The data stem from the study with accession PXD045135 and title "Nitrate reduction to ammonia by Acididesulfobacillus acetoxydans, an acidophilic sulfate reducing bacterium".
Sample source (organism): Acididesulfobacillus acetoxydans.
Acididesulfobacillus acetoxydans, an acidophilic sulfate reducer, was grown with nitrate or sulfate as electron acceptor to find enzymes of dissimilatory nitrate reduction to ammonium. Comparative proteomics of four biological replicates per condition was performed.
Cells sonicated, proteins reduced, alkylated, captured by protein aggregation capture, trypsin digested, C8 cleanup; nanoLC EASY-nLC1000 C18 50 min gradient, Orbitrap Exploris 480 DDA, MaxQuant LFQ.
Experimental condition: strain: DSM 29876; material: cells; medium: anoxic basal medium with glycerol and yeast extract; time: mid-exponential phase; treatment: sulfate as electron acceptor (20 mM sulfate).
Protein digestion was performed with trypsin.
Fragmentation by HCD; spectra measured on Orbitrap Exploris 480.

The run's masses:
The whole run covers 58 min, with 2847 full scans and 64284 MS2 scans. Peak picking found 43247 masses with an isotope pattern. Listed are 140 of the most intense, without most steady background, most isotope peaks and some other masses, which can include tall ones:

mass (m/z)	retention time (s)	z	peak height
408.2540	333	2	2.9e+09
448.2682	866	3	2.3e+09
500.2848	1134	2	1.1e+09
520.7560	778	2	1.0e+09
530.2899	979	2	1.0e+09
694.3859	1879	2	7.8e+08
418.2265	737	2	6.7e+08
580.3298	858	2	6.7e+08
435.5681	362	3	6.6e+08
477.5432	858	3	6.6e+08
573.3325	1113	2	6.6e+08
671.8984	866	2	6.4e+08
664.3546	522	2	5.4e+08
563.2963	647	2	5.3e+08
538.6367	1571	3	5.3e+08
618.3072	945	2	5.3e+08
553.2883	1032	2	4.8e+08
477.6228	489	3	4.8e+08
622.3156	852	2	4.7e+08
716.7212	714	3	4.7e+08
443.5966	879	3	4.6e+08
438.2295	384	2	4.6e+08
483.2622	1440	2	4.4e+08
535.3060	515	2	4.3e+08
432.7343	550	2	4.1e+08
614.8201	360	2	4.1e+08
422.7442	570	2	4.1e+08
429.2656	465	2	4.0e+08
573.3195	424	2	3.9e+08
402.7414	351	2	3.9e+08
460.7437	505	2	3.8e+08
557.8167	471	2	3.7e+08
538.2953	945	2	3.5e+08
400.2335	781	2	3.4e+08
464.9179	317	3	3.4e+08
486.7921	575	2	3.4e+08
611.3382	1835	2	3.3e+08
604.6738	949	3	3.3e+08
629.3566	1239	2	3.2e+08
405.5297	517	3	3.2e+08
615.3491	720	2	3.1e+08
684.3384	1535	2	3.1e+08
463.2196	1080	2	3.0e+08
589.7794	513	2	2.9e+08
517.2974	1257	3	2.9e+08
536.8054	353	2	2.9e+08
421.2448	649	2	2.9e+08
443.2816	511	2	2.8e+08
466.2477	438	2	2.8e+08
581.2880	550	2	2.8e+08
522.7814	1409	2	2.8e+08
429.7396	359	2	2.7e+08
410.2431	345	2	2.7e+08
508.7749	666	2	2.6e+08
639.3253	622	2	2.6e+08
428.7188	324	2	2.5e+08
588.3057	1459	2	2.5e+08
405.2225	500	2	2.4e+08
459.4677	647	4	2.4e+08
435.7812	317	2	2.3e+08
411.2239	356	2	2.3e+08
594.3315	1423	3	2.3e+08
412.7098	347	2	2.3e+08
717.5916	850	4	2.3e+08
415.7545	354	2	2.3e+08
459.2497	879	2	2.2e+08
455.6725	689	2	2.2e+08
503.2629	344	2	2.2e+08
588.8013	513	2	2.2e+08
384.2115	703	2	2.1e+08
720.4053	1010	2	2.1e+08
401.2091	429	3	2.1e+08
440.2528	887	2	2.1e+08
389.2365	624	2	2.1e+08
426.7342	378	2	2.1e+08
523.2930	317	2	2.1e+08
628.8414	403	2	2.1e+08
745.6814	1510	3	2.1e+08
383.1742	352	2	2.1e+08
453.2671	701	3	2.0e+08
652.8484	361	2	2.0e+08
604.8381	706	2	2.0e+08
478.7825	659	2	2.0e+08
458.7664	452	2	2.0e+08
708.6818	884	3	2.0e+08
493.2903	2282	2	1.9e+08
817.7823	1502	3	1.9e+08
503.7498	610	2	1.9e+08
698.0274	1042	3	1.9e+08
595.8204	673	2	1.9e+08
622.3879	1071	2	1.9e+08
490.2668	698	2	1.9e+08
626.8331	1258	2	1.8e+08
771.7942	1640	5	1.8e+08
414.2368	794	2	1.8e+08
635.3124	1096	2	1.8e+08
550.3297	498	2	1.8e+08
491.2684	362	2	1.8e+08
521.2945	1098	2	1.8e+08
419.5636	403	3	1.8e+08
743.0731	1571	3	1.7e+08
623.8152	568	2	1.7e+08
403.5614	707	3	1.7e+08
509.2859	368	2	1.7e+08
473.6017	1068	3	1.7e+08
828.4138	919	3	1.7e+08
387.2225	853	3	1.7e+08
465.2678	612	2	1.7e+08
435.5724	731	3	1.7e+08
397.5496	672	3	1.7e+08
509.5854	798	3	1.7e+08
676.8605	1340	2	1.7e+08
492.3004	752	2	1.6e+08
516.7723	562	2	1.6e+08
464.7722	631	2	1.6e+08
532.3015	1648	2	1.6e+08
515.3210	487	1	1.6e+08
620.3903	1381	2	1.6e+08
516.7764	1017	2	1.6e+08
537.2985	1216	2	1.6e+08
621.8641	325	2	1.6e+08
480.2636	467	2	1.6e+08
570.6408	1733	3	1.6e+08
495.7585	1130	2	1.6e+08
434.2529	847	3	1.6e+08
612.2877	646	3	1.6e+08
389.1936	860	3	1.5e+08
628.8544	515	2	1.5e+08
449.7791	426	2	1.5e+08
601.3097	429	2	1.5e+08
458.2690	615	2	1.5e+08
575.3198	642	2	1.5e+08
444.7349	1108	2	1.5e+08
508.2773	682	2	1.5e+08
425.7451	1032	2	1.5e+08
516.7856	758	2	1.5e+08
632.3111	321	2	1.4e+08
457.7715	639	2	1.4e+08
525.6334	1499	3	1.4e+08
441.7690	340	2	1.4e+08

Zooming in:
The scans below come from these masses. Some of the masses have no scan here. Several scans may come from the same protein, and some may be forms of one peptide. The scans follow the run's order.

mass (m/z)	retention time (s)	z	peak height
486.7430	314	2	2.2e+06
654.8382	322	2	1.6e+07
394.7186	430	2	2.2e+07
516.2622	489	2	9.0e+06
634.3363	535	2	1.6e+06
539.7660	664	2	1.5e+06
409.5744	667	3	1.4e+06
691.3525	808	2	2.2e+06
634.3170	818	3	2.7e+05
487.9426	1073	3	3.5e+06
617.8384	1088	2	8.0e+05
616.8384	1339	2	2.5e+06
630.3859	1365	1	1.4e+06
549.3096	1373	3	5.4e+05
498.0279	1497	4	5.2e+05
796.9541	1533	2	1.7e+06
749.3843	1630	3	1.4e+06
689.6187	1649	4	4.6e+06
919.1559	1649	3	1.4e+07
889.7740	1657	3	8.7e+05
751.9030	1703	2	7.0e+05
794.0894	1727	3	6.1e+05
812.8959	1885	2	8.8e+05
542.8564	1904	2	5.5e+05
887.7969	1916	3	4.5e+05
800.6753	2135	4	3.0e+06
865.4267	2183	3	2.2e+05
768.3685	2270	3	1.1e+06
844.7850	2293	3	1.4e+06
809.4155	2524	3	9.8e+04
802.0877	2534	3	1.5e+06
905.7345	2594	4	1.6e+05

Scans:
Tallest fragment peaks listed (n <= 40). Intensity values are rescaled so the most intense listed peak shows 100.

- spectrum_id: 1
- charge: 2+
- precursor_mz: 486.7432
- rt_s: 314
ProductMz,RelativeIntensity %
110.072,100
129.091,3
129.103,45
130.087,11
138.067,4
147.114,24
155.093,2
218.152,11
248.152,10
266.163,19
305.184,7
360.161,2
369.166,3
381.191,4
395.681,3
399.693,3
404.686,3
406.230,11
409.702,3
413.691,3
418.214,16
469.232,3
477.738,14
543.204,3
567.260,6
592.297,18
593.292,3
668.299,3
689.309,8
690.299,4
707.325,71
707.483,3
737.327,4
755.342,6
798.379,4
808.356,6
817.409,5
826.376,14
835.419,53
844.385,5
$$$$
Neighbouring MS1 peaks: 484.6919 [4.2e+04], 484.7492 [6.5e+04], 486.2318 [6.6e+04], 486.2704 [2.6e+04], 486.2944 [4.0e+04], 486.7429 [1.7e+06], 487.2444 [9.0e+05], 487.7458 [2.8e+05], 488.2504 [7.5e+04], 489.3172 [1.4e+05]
Match: HKDGETSAK - 99%
Source protein: Acyl-coenzyme A thioesterase THEM4 (DEACI_1350, A0A8S0XVZ0)
Assignments: Imm-H (110.072) | y1-H2O (129.103) | y1-NH3 (130.087) | y1 (147.114) | y2 (218.152) | b2-H2O (248.152) | b2 (266.163) | y3 (305.184) | b7-H2O^2 (369.166) | b3 (381.191) | b8-H2O^2 (404.686) | y4 (406.230) | y8-NH3^2 (409.702) | b8^2 (413.691) | y8^2 (418.214) | prec-H2O^2 (477.738) | b5 (567.260) | y6 (592.297) | b6 (668.299) | y7-H2O (689.309) | y7-NH3 (690.299) | y7 (707.325) | b7-H2O (737.327) | b7 (755.342) | a8 (798.379) | b8-H2O (808.356) | y8-H2O (817.409) | b8 (826.376) | y8 (835.419)

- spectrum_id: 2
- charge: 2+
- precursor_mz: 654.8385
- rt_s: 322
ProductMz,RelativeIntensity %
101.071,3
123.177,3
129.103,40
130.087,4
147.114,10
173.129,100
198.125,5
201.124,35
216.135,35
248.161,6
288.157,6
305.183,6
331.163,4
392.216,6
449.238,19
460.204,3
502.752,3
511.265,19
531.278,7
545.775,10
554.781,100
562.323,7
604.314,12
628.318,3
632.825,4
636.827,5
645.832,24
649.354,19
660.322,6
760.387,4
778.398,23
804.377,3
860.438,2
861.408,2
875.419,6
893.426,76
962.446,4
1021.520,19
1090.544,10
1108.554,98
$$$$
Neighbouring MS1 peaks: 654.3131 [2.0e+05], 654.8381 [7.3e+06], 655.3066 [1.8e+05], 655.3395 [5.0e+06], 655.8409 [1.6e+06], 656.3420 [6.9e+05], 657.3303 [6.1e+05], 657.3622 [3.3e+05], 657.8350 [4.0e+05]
Match: TVSKDESLGSGTK - 99%
Source protein: DNA gyrase subunit B (gyrB, A0A8S0WL58)
Assignments: y1-H2O (129.103) | y1-NH3 (130.087) | y1 (147.114) | a2 (173.129) | internal SK-H2O (198.125) | b2 (201.124) | internal SK (216.135) | y2 (248.161) | b3 (288.157) | y3 (305.183) | internal SKD (331.163) | y4 (392.216) | y5 (449.238) | internal SKDE (460.204) | b10^2 (502.752) | y10^2 (511.265) | b5 (531.278) | y11-H2O^2 (545.775) | y11^2 (554.781) | y6 (562.323) | y12^2 (604.314) | prec-H2O^2 (645.832) | y7 (649.354) | b6 (660.322) | y8-H2O (760.387) | y8 (778.398) | b8 (860.438) | y9-H2O (875.419) | y9 (893.426) | y10 (1021.520) | y11-H2O (1090.544) | y11 (1108.554)

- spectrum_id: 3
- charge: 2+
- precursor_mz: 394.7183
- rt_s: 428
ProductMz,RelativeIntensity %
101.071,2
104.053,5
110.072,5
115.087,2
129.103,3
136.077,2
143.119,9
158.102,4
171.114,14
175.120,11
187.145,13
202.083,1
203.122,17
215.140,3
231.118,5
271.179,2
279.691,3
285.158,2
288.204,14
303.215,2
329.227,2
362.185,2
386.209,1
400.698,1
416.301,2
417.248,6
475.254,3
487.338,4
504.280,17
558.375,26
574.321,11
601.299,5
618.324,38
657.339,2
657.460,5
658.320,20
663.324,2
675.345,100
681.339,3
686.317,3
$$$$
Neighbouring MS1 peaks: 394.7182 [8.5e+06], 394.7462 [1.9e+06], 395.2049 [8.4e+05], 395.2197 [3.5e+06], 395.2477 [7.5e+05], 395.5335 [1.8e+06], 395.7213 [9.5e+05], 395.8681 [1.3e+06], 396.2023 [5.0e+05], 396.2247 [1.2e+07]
Match: LGNSEIR - 99%
Source protein: DNA gyrase subunit B (gyrB, A0A8S0WL58)
Assignments: a2 (143.119) | b2 (171.114) | y1 (175.120) | internal NS (202.083) | y2-NH3 (271.179) | b3 (285.158) | y2 (288.204) | prec-NH3^2 (386.209) | y3 (417.248) | y4 (504.280) | y5-NH3 (601.299) | y5 (618.324) | y6-H2O (657.339) | y6-NH3 (658.320) | y6 (675.345)

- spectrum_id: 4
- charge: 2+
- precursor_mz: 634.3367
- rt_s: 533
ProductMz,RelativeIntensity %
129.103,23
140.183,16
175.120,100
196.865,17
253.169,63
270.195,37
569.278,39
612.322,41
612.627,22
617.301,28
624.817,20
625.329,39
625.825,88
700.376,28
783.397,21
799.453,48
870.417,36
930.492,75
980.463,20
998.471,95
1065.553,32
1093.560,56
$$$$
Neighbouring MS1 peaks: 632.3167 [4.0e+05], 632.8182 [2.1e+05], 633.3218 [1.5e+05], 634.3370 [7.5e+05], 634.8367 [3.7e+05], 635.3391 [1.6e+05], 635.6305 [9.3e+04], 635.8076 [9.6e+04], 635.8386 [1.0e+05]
Match: IRQSNTVMYR - 99%
Source protein: MarR-type HTH domain protein (DEACI_0139, A0A8S0VVH8)
Assignments: y1 (175.120) | b2-NH3 (253.169) | b2 (270.195) | y9-NH3^2 (569.278) | prec-H2O^2 (625.329) | prec-NH3^2 (625.825) | b6 (700.376) | y6 (783.397) | b7 (799.453) | y7 (870.417) | b8 (930.492) | y8-H2O (980.463) | y8 (998.471) | a9 (1065.553) | b9 (1093.560)

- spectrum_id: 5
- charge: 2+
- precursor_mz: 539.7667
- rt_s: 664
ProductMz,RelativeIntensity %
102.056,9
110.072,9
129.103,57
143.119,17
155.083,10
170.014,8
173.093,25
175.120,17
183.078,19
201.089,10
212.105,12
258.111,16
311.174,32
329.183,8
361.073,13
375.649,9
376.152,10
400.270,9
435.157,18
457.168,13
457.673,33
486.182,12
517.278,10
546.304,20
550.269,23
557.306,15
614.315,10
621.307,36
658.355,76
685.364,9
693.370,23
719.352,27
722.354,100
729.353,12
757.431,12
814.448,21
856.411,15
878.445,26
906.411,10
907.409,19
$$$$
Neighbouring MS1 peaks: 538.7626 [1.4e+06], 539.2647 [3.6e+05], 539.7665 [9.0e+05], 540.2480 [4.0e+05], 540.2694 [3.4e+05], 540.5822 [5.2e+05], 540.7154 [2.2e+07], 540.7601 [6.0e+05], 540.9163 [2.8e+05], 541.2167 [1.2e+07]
Match: EAGVTADM[Oxidation]IR - 99%
Source protein: O-succinylhomoserine sulfhydrylase (DEACI_1036, A0A8S0VW37)
Assignments: a1 (102.056) | a2 (173.093) | y1 (175.120) | b2-H2O (183.078) | b2 (201.089) | b3 (258.111) | internal AGVT (329.183) | internal TADM[Oxidation] (435.157) | y4 (550.269) | y5-CH4SO (557.306) | y5 (621.307) | y6-CH4SO (658.355) | y6 (722.354) | y7-CH4SO (757.431) | y8-CH4SO (814.448) | y8 (878.445)

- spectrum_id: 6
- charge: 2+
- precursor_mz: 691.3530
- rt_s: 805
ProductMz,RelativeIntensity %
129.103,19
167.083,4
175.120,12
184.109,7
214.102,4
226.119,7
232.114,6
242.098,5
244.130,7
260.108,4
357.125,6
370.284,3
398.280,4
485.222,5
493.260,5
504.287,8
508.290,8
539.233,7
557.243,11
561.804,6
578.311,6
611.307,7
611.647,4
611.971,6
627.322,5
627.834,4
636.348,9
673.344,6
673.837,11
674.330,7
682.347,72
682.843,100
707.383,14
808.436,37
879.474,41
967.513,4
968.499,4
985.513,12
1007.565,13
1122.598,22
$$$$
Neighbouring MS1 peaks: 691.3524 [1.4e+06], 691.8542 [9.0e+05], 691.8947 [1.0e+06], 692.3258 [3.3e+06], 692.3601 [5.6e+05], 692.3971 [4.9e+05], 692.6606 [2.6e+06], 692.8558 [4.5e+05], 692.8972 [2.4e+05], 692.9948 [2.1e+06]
Match: QMDKATAQGYLR - 99%
Source protein: Nitroreductase family (DEACI_0747, A0A8S0XV88)
Assignments: y1 (175.120) | a2 (232.114) | b2-H2O (242.098) | internal DK (244.130) | b2 (260.108) | b3-H2O (357.125) | b4-H2O (485.222) | y9^2 (504.287) | y4 (508.290) | b10-NH3^2 (539.233) | b5-NH3 (557.243) | y10^2 (561.804) | y11^2 (627.322) | y5 (636.348) | prec-H2O^2 (682.347) | prec-NH3^2 (682.843) | y6 (707.383) | y7 (808.436) | y8 (879.474) | y9 (1007.565) | y10 (1122.598)

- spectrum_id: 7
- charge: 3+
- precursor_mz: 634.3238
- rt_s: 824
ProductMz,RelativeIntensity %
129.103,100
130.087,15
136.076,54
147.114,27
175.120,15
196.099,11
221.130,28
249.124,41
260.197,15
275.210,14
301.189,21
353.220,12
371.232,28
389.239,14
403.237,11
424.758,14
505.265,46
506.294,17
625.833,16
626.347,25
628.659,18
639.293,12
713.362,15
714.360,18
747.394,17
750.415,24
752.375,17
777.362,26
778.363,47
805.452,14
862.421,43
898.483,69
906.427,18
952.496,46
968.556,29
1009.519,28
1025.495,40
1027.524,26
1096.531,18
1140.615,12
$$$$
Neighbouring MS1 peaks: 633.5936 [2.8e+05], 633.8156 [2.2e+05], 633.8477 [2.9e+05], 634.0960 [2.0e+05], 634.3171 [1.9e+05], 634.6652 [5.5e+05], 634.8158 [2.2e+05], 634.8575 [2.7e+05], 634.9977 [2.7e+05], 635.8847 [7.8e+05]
Match: KGNKITYAYDDDELKK - 90%
Source protein: DNA gyrase subunit B (gyrB, A0A8S0WL58)
Assignments: y1-H2O (129.103) | y1-NH3 (130.087) | Imm-Y (136.076) | y1 (147.114) | y2 (275.210) | b7^2 (403.237) | prec-NH3^3 (628.659) | y6 (747.394) | b7 (805.452) | y7 (862.421) | y8 (1025.495) | y9 (1096.531)
Probably mixed in: KIEPGHFAEIK (2+), giving y2 (260.197) | b3 (371.232) | y8 (898.483) | b9 (1009.519) | y9 (1027.524) | y10 (1140.615)

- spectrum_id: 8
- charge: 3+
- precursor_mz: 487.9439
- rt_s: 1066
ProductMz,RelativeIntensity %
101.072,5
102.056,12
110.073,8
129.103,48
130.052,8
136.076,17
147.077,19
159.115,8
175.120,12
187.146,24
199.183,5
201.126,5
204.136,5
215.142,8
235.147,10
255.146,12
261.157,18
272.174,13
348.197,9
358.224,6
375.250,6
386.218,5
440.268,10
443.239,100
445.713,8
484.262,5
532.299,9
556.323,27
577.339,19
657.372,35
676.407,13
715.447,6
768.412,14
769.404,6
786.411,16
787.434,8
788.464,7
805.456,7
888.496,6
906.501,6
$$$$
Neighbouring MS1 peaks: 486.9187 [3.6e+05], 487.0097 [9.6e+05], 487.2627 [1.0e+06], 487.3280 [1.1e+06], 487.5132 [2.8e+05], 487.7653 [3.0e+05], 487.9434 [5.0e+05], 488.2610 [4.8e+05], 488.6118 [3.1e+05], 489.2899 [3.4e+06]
Match: TKALYVETIGNPR - 98%
Source protein: O-succinylhomoserine sulfhydrylase (DEACI_1036, A0A8S0VW37)
Assignments: Imm-E (102.056) | Imm-Y (136.076) | y1 (175.120) | internal TI-CO (187.146) | internal TI (215.142) | y2-NH3 (255.146) | y2 (272.174) | internal ALY (348.197) | y3 (386.218) | y4 (443.239) | y5 (556.323) | b5 (577.339) | y6 (657.372) | b6 (676.407) | y7-H2O (768.412) | y7 (786.411) | b7-H2O (787.434) | b7 (805.456) | b8-H2O (888.496) | b8 (906.501)

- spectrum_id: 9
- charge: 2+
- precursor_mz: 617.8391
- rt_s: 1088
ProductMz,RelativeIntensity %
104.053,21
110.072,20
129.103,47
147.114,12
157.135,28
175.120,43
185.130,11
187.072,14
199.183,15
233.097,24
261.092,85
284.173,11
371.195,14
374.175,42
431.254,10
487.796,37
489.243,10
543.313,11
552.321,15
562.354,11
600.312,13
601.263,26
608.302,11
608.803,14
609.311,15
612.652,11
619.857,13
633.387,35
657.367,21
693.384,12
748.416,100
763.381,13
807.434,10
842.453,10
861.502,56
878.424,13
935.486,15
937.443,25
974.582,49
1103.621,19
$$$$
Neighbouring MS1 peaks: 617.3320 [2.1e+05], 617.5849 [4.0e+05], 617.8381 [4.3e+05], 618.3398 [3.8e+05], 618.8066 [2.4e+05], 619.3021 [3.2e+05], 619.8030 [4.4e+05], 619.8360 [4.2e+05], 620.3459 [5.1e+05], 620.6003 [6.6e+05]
Match: MELIDAMKKR - 99%
Source protein: Nitroreductase family (DEACI_0747, A0A8S0XV88)
Assignments: Imm-M (104.053) | y1 (175.120) | internal DA (187.072) | a2 (233.097) | b2 (261.092) | b3 (374.175) | y7^2 (431.254) | y8^2 (487.796) | y9-H2O^2 (543.313) | y9^2 (552.321) | y4 (562.354) | y5 (633.387) | y6 (748.416) | y7 (861.502) | y8 (974.582) | y9 (1103.621)

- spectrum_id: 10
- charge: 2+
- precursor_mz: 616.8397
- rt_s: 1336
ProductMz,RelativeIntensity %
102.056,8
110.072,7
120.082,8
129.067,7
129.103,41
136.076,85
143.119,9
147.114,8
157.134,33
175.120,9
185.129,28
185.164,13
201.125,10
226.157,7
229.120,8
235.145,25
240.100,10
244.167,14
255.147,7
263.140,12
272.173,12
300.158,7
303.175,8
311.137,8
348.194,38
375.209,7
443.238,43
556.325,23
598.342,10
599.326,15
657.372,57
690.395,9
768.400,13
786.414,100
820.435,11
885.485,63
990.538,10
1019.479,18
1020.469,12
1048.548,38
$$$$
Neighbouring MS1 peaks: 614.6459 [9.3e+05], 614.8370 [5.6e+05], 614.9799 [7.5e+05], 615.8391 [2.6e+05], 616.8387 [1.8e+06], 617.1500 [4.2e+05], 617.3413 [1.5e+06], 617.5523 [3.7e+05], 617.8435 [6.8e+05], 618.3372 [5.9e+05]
Against scan 8, this peptide measures about 229.15 Da lighter. Shared peaks include scan 8's y1, y2, y4, y5, y6 and y7. Moved by the same mass: that scan's b5 to 348.194 (b3 here).
Match: ALYVETIGNPR - 99%
Source protein: O-succinylhomoserine sulfhydrylase (DEACI_1036, A0A8S0VW37)
Assignments: Imm-E (102.056) | Imm-Y (136.076) | a2 (157.134) | y1 (175.120) | b2 (185.129) | internal VE-CO (201.125) | internal VE (229.120) | internal YV-CO (235.145) | y2-NH3 (255.147) | internal YV (263.140) | y2 (272.173) | b3 (348.194) | y4 (443.238) | y5 (556.325) | y6 (657.372) | y7-H2O (768.400) | y7 (786.414) | y8 (885.485) | y9 (1048.548)

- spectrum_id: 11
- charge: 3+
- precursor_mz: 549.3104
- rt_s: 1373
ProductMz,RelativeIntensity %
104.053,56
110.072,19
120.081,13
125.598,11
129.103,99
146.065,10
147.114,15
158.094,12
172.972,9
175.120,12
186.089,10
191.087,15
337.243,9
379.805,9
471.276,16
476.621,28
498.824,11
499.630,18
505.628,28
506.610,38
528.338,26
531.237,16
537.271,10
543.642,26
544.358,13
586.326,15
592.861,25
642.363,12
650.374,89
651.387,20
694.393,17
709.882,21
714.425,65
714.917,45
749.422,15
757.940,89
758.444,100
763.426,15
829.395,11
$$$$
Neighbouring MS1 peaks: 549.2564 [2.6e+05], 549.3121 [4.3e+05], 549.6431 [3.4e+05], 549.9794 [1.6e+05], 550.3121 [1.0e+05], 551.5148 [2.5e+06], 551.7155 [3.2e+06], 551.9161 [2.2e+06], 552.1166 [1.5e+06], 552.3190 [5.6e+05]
Match: MSKDEERLLAGLRK - 99%
Source protein: Phenylacetate-coenzyme A ligase (DEACI_0825, A0A8S0XCR7)
Assignments: Imm-M (104.053) | y1-H2O (129.103) | y1 (147.114) | a2 (191.087) | y12^3 (476.621) | y13^3 (505.628) | y9^2 (528.338) | y5 (544.358) | y10^2 (592.861) | y11^2 (650.374) | y12^2 (714.425) | y13-NH3^2 (749.422) | y13^2 (757.940) | y13^2 M+1 (758.444)

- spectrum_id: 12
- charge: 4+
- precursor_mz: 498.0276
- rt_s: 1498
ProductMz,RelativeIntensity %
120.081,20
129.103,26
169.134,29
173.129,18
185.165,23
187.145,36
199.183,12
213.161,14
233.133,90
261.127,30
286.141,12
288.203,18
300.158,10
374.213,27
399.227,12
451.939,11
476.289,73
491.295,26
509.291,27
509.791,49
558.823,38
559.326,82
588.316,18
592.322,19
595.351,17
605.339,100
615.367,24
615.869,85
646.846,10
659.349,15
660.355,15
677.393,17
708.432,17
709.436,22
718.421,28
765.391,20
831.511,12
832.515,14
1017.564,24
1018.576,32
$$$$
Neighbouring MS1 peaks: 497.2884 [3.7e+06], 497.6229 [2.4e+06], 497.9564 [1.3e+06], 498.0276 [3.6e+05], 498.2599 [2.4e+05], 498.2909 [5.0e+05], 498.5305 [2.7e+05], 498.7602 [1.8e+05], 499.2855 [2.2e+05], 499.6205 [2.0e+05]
Match: TLGDFQRLPLTSKEDLR - 60%
Source protein: Phenylacetate-coenzyme A ligase (DEACI_0825, A0A8S0XCR7), if the peptide is right
Assignments: Imm-F (120.081) | a2 (187.145) | y2 (288.203) | y15^3 (592.322) | y5 (660.355)

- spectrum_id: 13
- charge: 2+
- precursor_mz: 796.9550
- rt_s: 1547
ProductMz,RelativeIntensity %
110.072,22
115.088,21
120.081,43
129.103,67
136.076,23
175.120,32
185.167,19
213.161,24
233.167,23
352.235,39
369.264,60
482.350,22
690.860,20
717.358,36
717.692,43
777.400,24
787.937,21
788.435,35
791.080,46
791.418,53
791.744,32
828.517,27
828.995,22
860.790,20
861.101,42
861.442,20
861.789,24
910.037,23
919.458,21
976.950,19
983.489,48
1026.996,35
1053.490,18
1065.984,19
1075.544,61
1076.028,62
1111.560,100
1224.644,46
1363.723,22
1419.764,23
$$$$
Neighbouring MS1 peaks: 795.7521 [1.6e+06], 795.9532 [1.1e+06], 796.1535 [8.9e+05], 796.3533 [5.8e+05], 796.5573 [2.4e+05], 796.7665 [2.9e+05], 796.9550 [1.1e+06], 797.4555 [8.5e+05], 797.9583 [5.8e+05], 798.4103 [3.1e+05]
Match: VLRLPYYQQSLGR - 90%
Source protein: Phenylacetate-coenzyme A ligase (DEACI_0825, A0A8S0XCR7)
Assignments: Imm-Y (136.076) | y1 (175.120) | a2 (185.167) | b2 (213.161) | b3-NH3 (352.235) | b3 (369.264) | b4 (482.350) | prec-NH3^2 (788.435) | y9 (1111.560) | y10 (1224.644) | y11-NH3 (1363.723)

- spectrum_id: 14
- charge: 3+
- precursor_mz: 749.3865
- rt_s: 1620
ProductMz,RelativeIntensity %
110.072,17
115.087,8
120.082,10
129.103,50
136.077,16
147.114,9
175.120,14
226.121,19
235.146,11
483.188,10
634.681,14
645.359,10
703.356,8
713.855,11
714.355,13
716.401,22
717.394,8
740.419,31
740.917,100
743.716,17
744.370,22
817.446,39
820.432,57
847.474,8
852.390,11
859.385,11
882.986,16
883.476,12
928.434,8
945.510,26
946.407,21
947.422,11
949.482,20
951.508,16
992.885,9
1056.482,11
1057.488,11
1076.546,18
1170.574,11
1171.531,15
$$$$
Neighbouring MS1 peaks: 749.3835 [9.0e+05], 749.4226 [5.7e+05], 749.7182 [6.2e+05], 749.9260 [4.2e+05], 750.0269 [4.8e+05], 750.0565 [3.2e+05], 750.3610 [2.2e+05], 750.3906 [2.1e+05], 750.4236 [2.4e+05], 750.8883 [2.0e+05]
Match: DTEHAANLFGLKEPGNIYTR - 90%
Source protein: O-succinylhomoserine sulfhydrylase (DEACI_1036, A0A8S0VW37)
Assignments: Imm-H (110.072) | Imm-F (120.082) | Imm-Y (136.077) | y1 (175.120) | b4 (483.188) | b13^2 (713.855) | b13^2 M+1 (714.355) | prec-NH3^3 (743.716) | y7 (820.432) | b8 (852.390) | y8 (949.482) | b10 (1056.482) | b10 M+1 (1057.488)
Probably mixed in: IYHMAGADSPQMQTAEELVR (3+), giving y5 (645.359) | y6 (716.401) | y7 (817.446) | b8 (859.385) | y8 (945.510) | y9 (1076.546) | b11 (1171.531)

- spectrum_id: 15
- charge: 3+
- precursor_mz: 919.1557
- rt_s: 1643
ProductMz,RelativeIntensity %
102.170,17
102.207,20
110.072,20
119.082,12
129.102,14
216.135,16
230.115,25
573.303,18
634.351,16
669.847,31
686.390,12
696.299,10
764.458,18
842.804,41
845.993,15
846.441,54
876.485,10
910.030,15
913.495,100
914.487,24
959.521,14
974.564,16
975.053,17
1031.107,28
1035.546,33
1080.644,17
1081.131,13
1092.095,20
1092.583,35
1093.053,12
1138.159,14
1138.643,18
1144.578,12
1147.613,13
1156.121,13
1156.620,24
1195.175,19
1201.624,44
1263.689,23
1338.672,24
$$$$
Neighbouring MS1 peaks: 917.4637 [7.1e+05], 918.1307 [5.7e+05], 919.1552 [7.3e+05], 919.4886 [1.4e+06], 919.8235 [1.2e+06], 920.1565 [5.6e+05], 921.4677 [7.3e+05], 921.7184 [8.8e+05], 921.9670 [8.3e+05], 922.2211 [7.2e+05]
Match: TQSKQLGFETIALHGGQIPDSATLSR - 90%
Source protein: O-succinylhomoserine sulfhydrylase (DEACI_1036, A0A8S0VW37)
Assignments: Imm-H (110.072) | internal SK (216.135) | b2 (230.115) | b5 (573.303) | y6 (634.351) | y13^2 (669.847) | b6 (686.390) | y8 (846.441) | prec-NH3^3 (913.495) | y9 (959.521) | y20^2 (1035.546) | y21^2 (1092.095) | y11 (1144.578) | y22-NH3^2 (1147.613) | y22^2 (1156.121) | y22^2 M+1 (1156.620) | y12 (1201.624) | y24^2 (1263.689) | y13 (1338.672)

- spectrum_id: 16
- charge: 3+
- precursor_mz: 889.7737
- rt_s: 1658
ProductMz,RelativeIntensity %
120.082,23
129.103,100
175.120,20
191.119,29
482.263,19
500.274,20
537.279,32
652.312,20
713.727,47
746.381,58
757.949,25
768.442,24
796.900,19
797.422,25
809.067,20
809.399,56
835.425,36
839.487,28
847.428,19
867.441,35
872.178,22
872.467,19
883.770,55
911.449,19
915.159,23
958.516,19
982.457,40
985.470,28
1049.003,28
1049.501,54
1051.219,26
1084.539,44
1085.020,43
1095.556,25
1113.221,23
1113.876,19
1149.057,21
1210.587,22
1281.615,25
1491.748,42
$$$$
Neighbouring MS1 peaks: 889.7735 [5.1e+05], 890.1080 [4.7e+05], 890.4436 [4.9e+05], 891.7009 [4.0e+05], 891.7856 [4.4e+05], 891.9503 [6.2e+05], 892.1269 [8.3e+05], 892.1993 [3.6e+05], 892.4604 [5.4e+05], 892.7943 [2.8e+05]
Match: ELKEAGAFNDTPLADLDSKDYAQR - 99%
Source protein: Nitroreductase family (DEACI_0747, A0A8S0XV88)
Assignments: Imm-F (120.082) | y1 (175.120) | b4-H2O (482.263) | b4 (500.274) | y4 (537.279) | y5 (652.312) | y13^2 (746.381) | y14^2 (796.900) | y22^3 (809.067) | y22^3 M+1 (809.399) | y7 (867.441) | prec-H2O^3 (883.770) | y16^2 (911.449) | y8 (982.457) | y19^2 (1049.003) | y19^2 M+1 (1049.501) | y20^2 (1084.539) | y9 (1095.556) | y21^2 (1149.057) | y10 (1210.587) | y11 (1281.615) | y13 (1491.748)

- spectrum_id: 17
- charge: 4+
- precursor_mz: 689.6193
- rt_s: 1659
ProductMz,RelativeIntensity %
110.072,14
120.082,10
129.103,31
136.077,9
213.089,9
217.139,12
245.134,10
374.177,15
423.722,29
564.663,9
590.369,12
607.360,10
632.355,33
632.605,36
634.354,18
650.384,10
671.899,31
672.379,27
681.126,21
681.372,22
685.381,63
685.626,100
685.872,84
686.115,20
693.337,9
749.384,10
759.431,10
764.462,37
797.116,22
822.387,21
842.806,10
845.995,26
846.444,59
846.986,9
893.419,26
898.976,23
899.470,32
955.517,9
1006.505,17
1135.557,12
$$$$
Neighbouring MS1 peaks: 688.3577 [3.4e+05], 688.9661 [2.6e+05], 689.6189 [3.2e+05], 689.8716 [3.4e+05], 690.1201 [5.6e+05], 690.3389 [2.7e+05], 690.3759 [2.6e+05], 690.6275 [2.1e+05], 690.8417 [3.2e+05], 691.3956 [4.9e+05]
Match: TQSKQLGFETIALHGGQIPDSATLSR - 60%
Source protein: O-succinylhomoserine sulfhydrylase (DEACI_1036, A0A8S0VW37), if the peptide is right
Assignments: Imm-H (110.072) | Imm-F (120.082) | b2-NH3 (213.089) | y8^2 (423.722) | y6 (634.354) | y7 (749.384) | y8 (846.444) | b17^2 (898.976) | b18^2 (955.517)
Probably mixed in: MLELAEMTGQTR (2+), giving b2 (245.134) | b3 (374.177) | y6 (693.337) | y7 (822.387) | y8 (893.419) | y9 (1006.505)

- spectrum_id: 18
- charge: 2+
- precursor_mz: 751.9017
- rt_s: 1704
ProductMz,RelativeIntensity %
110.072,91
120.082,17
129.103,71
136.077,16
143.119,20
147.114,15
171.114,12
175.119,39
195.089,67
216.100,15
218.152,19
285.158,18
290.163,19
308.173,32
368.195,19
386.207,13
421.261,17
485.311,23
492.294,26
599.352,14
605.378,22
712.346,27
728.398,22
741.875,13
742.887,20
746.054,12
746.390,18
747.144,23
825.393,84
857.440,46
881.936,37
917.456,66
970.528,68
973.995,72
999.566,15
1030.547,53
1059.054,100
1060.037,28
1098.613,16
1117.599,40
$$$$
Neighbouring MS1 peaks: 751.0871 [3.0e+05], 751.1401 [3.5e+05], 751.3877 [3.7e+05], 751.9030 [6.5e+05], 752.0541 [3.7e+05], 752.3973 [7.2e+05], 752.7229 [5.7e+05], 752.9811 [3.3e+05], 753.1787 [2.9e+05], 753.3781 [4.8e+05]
Match: GLNTFLEENPAVAK - 99%
Source protein: DNA gyrase subunit B (gyrB, A0A8S0WL58)
Assignments: Imm-F (120.082) | y1-H2O (129.103) | a2 (143.119) | y1 (147.114) | b2 (171.114) | y2 (218.152) | b3 (285.158) | b4-H2O (368.195) | b4 (386.207) | y5 (485.311) | y6 (599.352) | y7 (728.398) | y8 (857.440) | y9 (970.528) | y10 (1117.599)

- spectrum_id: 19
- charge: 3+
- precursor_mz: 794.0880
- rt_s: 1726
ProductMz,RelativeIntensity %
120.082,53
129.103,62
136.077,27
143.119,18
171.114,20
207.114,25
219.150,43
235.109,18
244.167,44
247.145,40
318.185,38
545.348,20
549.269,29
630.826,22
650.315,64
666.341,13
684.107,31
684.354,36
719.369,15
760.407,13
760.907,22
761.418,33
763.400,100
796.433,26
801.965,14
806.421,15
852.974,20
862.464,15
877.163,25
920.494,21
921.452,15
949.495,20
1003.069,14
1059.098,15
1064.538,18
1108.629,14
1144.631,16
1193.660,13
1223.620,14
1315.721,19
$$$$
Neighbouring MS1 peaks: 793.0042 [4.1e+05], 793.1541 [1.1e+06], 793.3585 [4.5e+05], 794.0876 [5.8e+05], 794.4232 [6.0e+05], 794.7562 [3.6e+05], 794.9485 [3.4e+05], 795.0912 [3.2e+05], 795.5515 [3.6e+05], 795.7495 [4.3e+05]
Match: GLKVFPTLTGGSGTDSVLTSDTAR - 90%
Source protein: Glycoside hydrolase superfamily (DEACI_0245, A0A8S0W691)
Assignments: Imm-F (120.082) | a2 (143.119) | b2 (171.114) | b5 (545.348) | y5 (549.269) | y6 (650.315) | y7 (763.400) | y8 (862.464) | y9 (949.495) | y10 (1064.538)

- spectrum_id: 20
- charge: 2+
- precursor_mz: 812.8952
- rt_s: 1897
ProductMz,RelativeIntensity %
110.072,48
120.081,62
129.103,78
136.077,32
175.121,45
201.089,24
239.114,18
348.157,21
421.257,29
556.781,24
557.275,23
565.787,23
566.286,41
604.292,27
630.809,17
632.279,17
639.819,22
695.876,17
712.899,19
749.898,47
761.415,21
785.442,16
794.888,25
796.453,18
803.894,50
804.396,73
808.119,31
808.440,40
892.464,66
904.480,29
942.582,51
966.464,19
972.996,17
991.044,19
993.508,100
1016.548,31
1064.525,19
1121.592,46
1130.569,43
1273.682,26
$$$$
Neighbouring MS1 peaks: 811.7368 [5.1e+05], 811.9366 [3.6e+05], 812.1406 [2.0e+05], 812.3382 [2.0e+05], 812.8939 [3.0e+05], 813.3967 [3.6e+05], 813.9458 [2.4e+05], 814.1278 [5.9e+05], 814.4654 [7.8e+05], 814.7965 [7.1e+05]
Match: EAFFHTGGIEDFVR - 99%
Source protein: DNA gyrase subunit B (gyrB, A0A8S0WL58)
Assignments: Imm-H (110.072) | Imm-F (120.081) | y1 (175.121) | b2 (201.089) | internal HT (239.114) | b3 (348.157) | y3 (421.257) | y10-H2O^2 (556.781) | y10-NH3^2 (557.275) | y10^2 (565.787) | a5 (604.292) | y11-NH3^2 (630.809) | b5 (632.279) | prec-H2O^2 (803.894) | prec-NH3^2 (804.396) | y8 (892.464) | y9 (993.508) | y10 (1130.569)

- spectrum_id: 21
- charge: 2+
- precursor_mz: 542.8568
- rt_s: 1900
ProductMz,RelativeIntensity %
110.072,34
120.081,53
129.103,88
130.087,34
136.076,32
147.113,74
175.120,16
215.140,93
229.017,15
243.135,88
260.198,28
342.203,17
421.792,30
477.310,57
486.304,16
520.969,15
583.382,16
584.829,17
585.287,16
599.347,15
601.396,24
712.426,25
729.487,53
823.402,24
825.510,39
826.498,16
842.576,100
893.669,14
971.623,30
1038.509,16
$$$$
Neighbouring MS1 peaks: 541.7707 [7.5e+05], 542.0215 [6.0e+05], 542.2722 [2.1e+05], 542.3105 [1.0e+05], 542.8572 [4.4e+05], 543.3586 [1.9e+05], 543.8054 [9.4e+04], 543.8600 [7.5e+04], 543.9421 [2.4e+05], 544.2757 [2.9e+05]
Match: LELKDLLLK - 99%
Source protein: Nitroreductase family (DEACI_0747, A0A8S0XV88)
Assignments: y1-H2O (129.103) | y1-NH3 (130.087) | y1 (147.113) | a2 (215.140) | b2 (243.135) | y2 (260.198) | internal DLL (342.203) | y7^2 (421.792) | y8-H2O^2 (477.310) | y5-H2O (583.382) | b5 (599.347) | y5 (601.396) | b6 (712.426) | y6 (729.487) | b7 (825.510) | y7 (842.576) | y8 (971.623)

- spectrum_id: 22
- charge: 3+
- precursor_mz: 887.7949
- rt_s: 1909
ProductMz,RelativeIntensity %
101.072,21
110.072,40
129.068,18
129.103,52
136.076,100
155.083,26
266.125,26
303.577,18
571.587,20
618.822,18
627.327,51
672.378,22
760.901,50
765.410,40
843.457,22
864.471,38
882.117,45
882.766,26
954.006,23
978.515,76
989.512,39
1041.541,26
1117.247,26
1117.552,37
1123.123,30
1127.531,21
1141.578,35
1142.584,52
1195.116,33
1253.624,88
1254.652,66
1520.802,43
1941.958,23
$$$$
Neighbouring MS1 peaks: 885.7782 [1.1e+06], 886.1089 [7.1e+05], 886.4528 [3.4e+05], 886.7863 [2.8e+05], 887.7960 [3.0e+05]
Match: HQLVTWVNYPGLPDNPYHALAQK - 90%
Source protein: O-succinylhomoserine sulfhydrylase (DEACI_1036, A0A8S0VW37)
Assignments: Imm-Q (101.072) | Imm-H (110.072) | y1-H2O (129.103) | Imm-Y (136.076) | internal PG (155.083) | b2 (266.125) | y11^2 (627.327) | y14^2 (760.901) | b6 (765.410) | b7 (864.471) | prec-NH3^3 (882.117) | b8 (978.515) | y9 (1041.541) | b9 (1141.578) | y11 (1253.624) | y14 (1520.802)

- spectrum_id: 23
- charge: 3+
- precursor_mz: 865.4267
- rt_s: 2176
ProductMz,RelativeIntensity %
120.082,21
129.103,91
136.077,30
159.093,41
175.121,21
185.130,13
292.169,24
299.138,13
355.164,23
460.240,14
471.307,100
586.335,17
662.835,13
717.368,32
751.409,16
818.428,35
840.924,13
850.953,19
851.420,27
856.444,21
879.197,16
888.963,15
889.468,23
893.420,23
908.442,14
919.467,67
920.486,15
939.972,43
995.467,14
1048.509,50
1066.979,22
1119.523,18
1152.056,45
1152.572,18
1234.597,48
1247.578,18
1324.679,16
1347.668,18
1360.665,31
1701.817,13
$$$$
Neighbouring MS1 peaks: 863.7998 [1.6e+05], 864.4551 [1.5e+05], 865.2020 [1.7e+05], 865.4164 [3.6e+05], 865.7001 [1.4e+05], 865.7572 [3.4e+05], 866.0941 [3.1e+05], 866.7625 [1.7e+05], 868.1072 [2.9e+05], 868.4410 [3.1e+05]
Match: YKGLGEMNPEQLWETTMDPAKR - 99%
Source protein: DNA gyrase subunit B (gyrB, A0A8S0WL58)
Assignments: Imm-Y (136.077) | Imm-W (159.093) | y1 (175.121) | b2 (292.169) | internal PEQ (355.164) | y8^2 (460.240) | y4 (471.307) | y5 (586.335) | y6 (717.368) | y7 (818.428) | y14^2 (851.420) | b8 (893.420) | y15^2 (908.442) | y8 (919.467) | y9 (1048.509) | y18^2 (1066.979) | b10 (1119.523) | y20^2 (1152.056) | y10 (1234.597) | b11 (1247.578) | y11 (1347.668) | b12 (1360.665) | y14 (1701.817)

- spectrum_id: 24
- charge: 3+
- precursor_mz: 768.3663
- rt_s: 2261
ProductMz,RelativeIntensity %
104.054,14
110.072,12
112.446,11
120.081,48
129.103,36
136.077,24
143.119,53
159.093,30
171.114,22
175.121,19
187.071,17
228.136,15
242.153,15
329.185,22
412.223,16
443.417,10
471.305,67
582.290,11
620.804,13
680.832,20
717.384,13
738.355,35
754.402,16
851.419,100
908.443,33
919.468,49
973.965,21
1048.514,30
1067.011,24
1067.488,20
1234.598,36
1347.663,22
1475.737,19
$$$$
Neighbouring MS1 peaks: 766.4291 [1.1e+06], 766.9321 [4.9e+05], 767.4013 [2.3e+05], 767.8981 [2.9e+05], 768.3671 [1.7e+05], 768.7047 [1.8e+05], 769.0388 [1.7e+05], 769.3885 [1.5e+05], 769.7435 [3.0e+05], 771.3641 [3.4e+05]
Relative to scan 23, the neutral mass is about 291.18 Da lighter. Recurring here: that scan's y4, y6, y8, y9, y10, y11, y14^2 and y15^2.
Match: GLGEMNPEQLWETTMDPAKR - 99%
Source protein: DNA gyrase subunit B (gyrB, A0A8S0WL58)
Assignments: Imm-M (104.054) | a2 (143.119) | Imm-W (159.093) | b2 (171.114) | y1 (175.121) | internal GE (187.071) | b3 (228.136) | internal QL (242.153) | internal DPAK (412.223) | y4 (471.305) | y6 (717.384) | y14^2 (851.419) | y15^2 (908.443) | y8 (919.468) | y16^2 (973.965) | y9 (1048.514) | y18^2 (1067.011) | y10 (1234.598) | y11 (1347.663) | y12 (1475.737)

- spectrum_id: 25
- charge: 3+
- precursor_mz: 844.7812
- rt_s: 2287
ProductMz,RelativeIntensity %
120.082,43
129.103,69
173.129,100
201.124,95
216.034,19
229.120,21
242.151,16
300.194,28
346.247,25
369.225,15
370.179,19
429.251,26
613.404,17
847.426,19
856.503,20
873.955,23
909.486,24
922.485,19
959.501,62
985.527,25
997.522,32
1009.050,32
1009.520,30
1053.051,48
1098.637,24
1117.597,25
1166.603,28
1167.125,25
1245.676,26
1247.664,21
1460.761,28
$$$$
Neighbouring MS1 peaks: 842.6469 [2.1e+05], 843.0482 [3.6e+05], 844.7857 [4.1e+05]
Match: SIVESVTADGLNTFLEENPAVAKK - 90%
Source protein: DNA gyrase subunit B (gyrB, A0A8S0WL58)
Assignments: Imm-F (120.082) | y1-H2O (129.103) | a2 (173.129) | b2 (201.124) | internal VE (229.120) | internal AVA (242.151) | b3 (300.194) | y3 (346.247) | y6 (613.404) | y8 (856.503) | y18^2 (959.501) | y9 (985.527) | y19^2 (1009.050) | y10 (1098.637) | y22^2 (1166.603) | y11 (1245.676) | y13 (1460.761)

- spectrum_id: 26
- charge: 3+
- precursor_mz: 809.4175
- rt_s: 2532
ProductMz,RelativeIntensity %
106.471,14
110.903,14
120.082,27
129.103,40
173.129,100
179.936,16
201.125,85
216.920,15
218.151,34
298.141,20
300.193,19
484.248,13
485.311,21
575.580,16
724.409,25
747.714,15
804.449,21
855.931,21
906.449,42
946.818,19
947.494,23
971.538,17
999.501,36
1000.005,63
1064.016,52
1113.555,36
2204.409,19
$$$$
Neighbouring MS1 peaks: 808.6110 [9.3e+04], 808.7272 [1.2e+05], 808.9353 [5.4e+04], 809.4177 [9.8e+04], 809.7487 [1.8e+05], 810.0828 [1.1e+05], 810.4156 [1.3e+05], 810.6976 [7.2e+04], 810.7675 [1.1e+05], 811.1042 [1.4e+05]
Match: SIVESVTADGLNTFLEENPAVAK, carrying a sodium ion in place of a proton (+21.982 Da) at an undetermined site - 40%
Source protein: DNA gyrase subunit B (gyrB, A0A8S0WL58), if the peptide is right
Assignments: Imm-F (120.082) | y1-H2O (129.103) | a2 (173.129) | b2 (201.125) | y2 (218.151) | b3 (300.193) | y5 (485.311) | y16^2 (855.931) | y17^2 (906.449) | y19^2 (999.501) | y19^2 M+1 (1000.005) | y20^2 (1064.016) | y21^2 (1113.555)

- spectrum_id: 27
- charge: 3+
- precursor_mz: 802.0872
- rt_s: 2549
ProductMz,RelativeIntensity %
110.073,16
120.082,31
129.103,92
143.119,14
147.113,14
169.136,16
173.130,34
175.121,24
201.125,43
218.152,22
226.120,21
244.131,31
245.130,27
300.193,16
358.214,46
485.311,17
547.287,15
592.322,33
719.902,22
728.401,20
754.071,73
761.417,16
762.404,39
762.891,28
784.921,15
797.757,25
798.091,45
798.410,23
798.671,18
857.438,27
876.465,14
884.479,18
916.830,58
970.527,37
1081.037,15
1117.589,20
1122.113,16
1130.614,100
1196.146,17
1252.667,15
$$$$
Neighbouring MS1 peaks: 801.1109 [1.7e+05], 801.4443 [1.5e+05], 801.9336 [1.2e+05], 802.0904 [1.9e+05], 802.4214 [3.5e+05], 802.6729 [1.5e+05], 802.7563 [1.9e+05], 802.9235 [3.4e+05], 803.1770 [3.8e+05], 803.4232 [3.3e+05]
Against scan 25, this peptide measures about 128.08 Da lighter. Recurring here: that scan's b2 and b3. Shifted by that mass: scan 25's y6 to 485.311 (y5 here), y9 to 857.438 (y8 here), y11 to 1117.589 (y10 here).
Match: SIVESVTADGLNTFLEENPAVAK - 90%
Source protein: DNA gyrase subunit B (gyrB, A0A8S0WL58)
Assignments: Imm-F (120.082) | y1-H2O (129.103) | y1 (147.113) | a2 (173.130) | b2 (201.125) | y2 (218.152) | b3 (300.193) | y5 (485.311) | y7 (728.401) | y8 (857.438) | y9 (970.527) | y10 (1117.589)

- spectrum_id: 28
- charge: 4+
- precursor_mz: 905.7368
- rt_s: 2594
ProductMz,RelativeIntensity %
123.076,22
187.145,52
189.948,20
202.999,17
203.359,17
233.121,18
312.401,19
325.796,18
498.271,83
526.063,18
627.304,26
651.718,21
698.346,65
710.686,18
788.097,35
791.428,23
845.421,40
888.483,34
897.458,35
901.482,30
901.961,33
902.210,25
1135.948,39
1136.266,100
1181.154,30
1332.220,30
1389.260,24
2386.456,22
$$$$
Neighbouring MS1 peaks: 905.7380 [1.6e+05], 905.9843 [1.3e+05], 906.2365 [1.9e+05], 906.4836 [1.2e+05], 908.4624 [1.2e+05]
Match: TLGDFQRLPLTSKEDLRLNYPFGLFAEPPER - 60%
Source protein: Phenylacetate-coenzyme A ligase (DEACI_0825, A0A8S0XCR7), if the peptide is right
Assignments: a2 (187.145) | y4 (498.271) | y5 (627.304) | y6 (698.346) | y7 (845.421) | prec-NH3^4 (901.482) | y29^3 (1135.948) | b20^2 (1181.154)

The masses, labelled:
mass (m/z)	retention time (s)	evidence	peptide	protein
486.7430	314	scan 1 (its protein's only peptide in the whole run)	HKDGETSAK	Acyl-coenzyme A thioesterase THEM4 (A0A8S0XVZ0) (rests on one peptide)
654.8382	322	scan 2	TVSKDESLGSGTK	gyrB
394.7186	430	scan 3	LGNSEIR	gyrB
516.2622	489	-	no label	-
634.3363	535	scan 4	IRQSNTVMYR	MarR-type HTH domain protein (A0A8S0VVH8)
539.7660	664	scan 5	EAGVTADM[Oxidation]IR	O-succinylhomoserine sulfhydrylase (A0A8S0VW37)
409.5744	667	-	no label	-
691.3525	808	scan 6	QMDKATAQGYLR	Nitroreductase family (A0A8S0XV88)
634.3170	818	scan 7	KGNKITYAYDDDELKK	gyrB
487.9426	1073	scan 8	TKALYVETIGNPR	O-succinylhomoserine sulfhydrylase (A0A8S0VW37)
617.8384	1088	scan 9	MELIDAMKKR	Nitroreductase family (A0A8S0XV88)
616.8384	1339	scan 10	ALYVETIGNPR	O-succinylhomoserine sulfhydrylase (A0A8S0VW37)
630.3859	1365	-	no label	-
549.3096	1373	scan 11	MSKDEERLLAGLRK	Phenylacetate-coenzyme A ligase (A0A8S0XCR7)
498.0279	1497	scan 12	TLGDFQRLPLTSKEDLR (uncertain)	Phenylacetate-coenzyme A ligase (A0A8S0XCR7), if the peptide is right
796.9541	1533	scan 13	VLRLPYYQQSLGR	Phenylacetate-coenzyme A ligase (A0A8S0XCR7)
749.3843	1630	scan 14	DTEHAANLFGLKEPGNIYTR	O-succinylhomoserine sulfhydrylase (A0A8S0VW37)
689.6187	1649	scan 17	TQSKQLGFETIALHGGQIPDSATLSR (uncertain)	O-succinylhomoserine sulfhydrylase (A0A8S0VW37), if the peptide is right
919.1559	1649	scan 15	TQSKQLGFETIALHGGQIPDSATLSR	O-succinylhomoserine sulfhydrylase (A0A8S0VW37)
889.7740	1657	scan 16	ELKEAGAFNDTPLADLDSKDYAQR	Nitroreductase family (A0A8S0XV88)
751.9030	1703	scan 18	GLNTFLEENPAVAK	gyrB
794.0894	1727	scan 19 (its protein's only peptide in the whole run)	GLKVFPTLTGGSGTDSVLTSDTAR	Glycoside hydrolase superfamily (A0A8S0W691) (rests on one peptide)
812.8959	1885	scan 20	EAFFHTGGIEDFVR	gyrB
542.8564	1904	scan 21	LELKDLLLK	Nitroreductase family (A0A8S0XV88)
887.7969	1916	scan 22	HQLVTWVNYPGLPDNPYHALAQK	O-succinylhomoserine sulfhydrylase (A0A8S0VW37)
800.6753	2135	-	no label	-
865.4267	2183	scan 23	YKGLGEMNPEQLWETTMDPAKR	gyrB
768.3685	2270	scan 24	GLGEMNPEQLWETTMDPAKR	gyrB
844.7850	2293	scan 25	SIVESVTADGLNTFLEENPAVAKK	gyrB
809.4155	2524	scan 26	SIVESVTADGLNTFLEENPAVAK with a sodium ion in place of a proton (+21.982 Da) (unlocalised) (only a guess)	gyrB, if the peptide is right
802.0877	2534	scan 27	SIVESVTADGLNTFLEENPAVAK	gyrB
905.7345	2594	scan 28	TLGDFQRLPLTSKEDLRLNYPFGLFAEPPER (uncertain)	Phenylacetate-coenzyme A ligase (A0A8S0XCR7), if the peptide is right

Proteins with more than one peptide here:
- Scans 2, 3, 7, 18, 20, 23, 24, 25 and 27: 9 peptides of DNA gyrase subunit B (gyrB, A0A8S0WL58). These scans cover residues 196-208, 255-268, 381-411, 579-594 and 609-630 of its 674 residues. Scan 26 may belong here too.
- Scans 5, 8, 10, 14, 15 and 22: 6 peptides of O-succinylhomoserine sulfhydrylase (DEACI_1036, A0A8S0VW37). These scans cover residues 2-27, 41-60, 150-162, 312-334 and 396-405 of its 429 residues. Scan 17 may belong here too.
- Scans 6, 9, 16 and 21: 4 peptides of Nitroreductase family (DEACI_0747, A0A8S0XV88). These scans cover residues 1-10, 93-116, 118-129 and 192-200 of its 202 residues.
- Scans 11 and 13: 2 peptides of Phenylacetate-coenzyme A ligase (DEACI_0825, A0A8S0XCR7). These scans cover residues 1-14 and 19-31 of its 419 residues. Scans 12 and 28 may belong here too.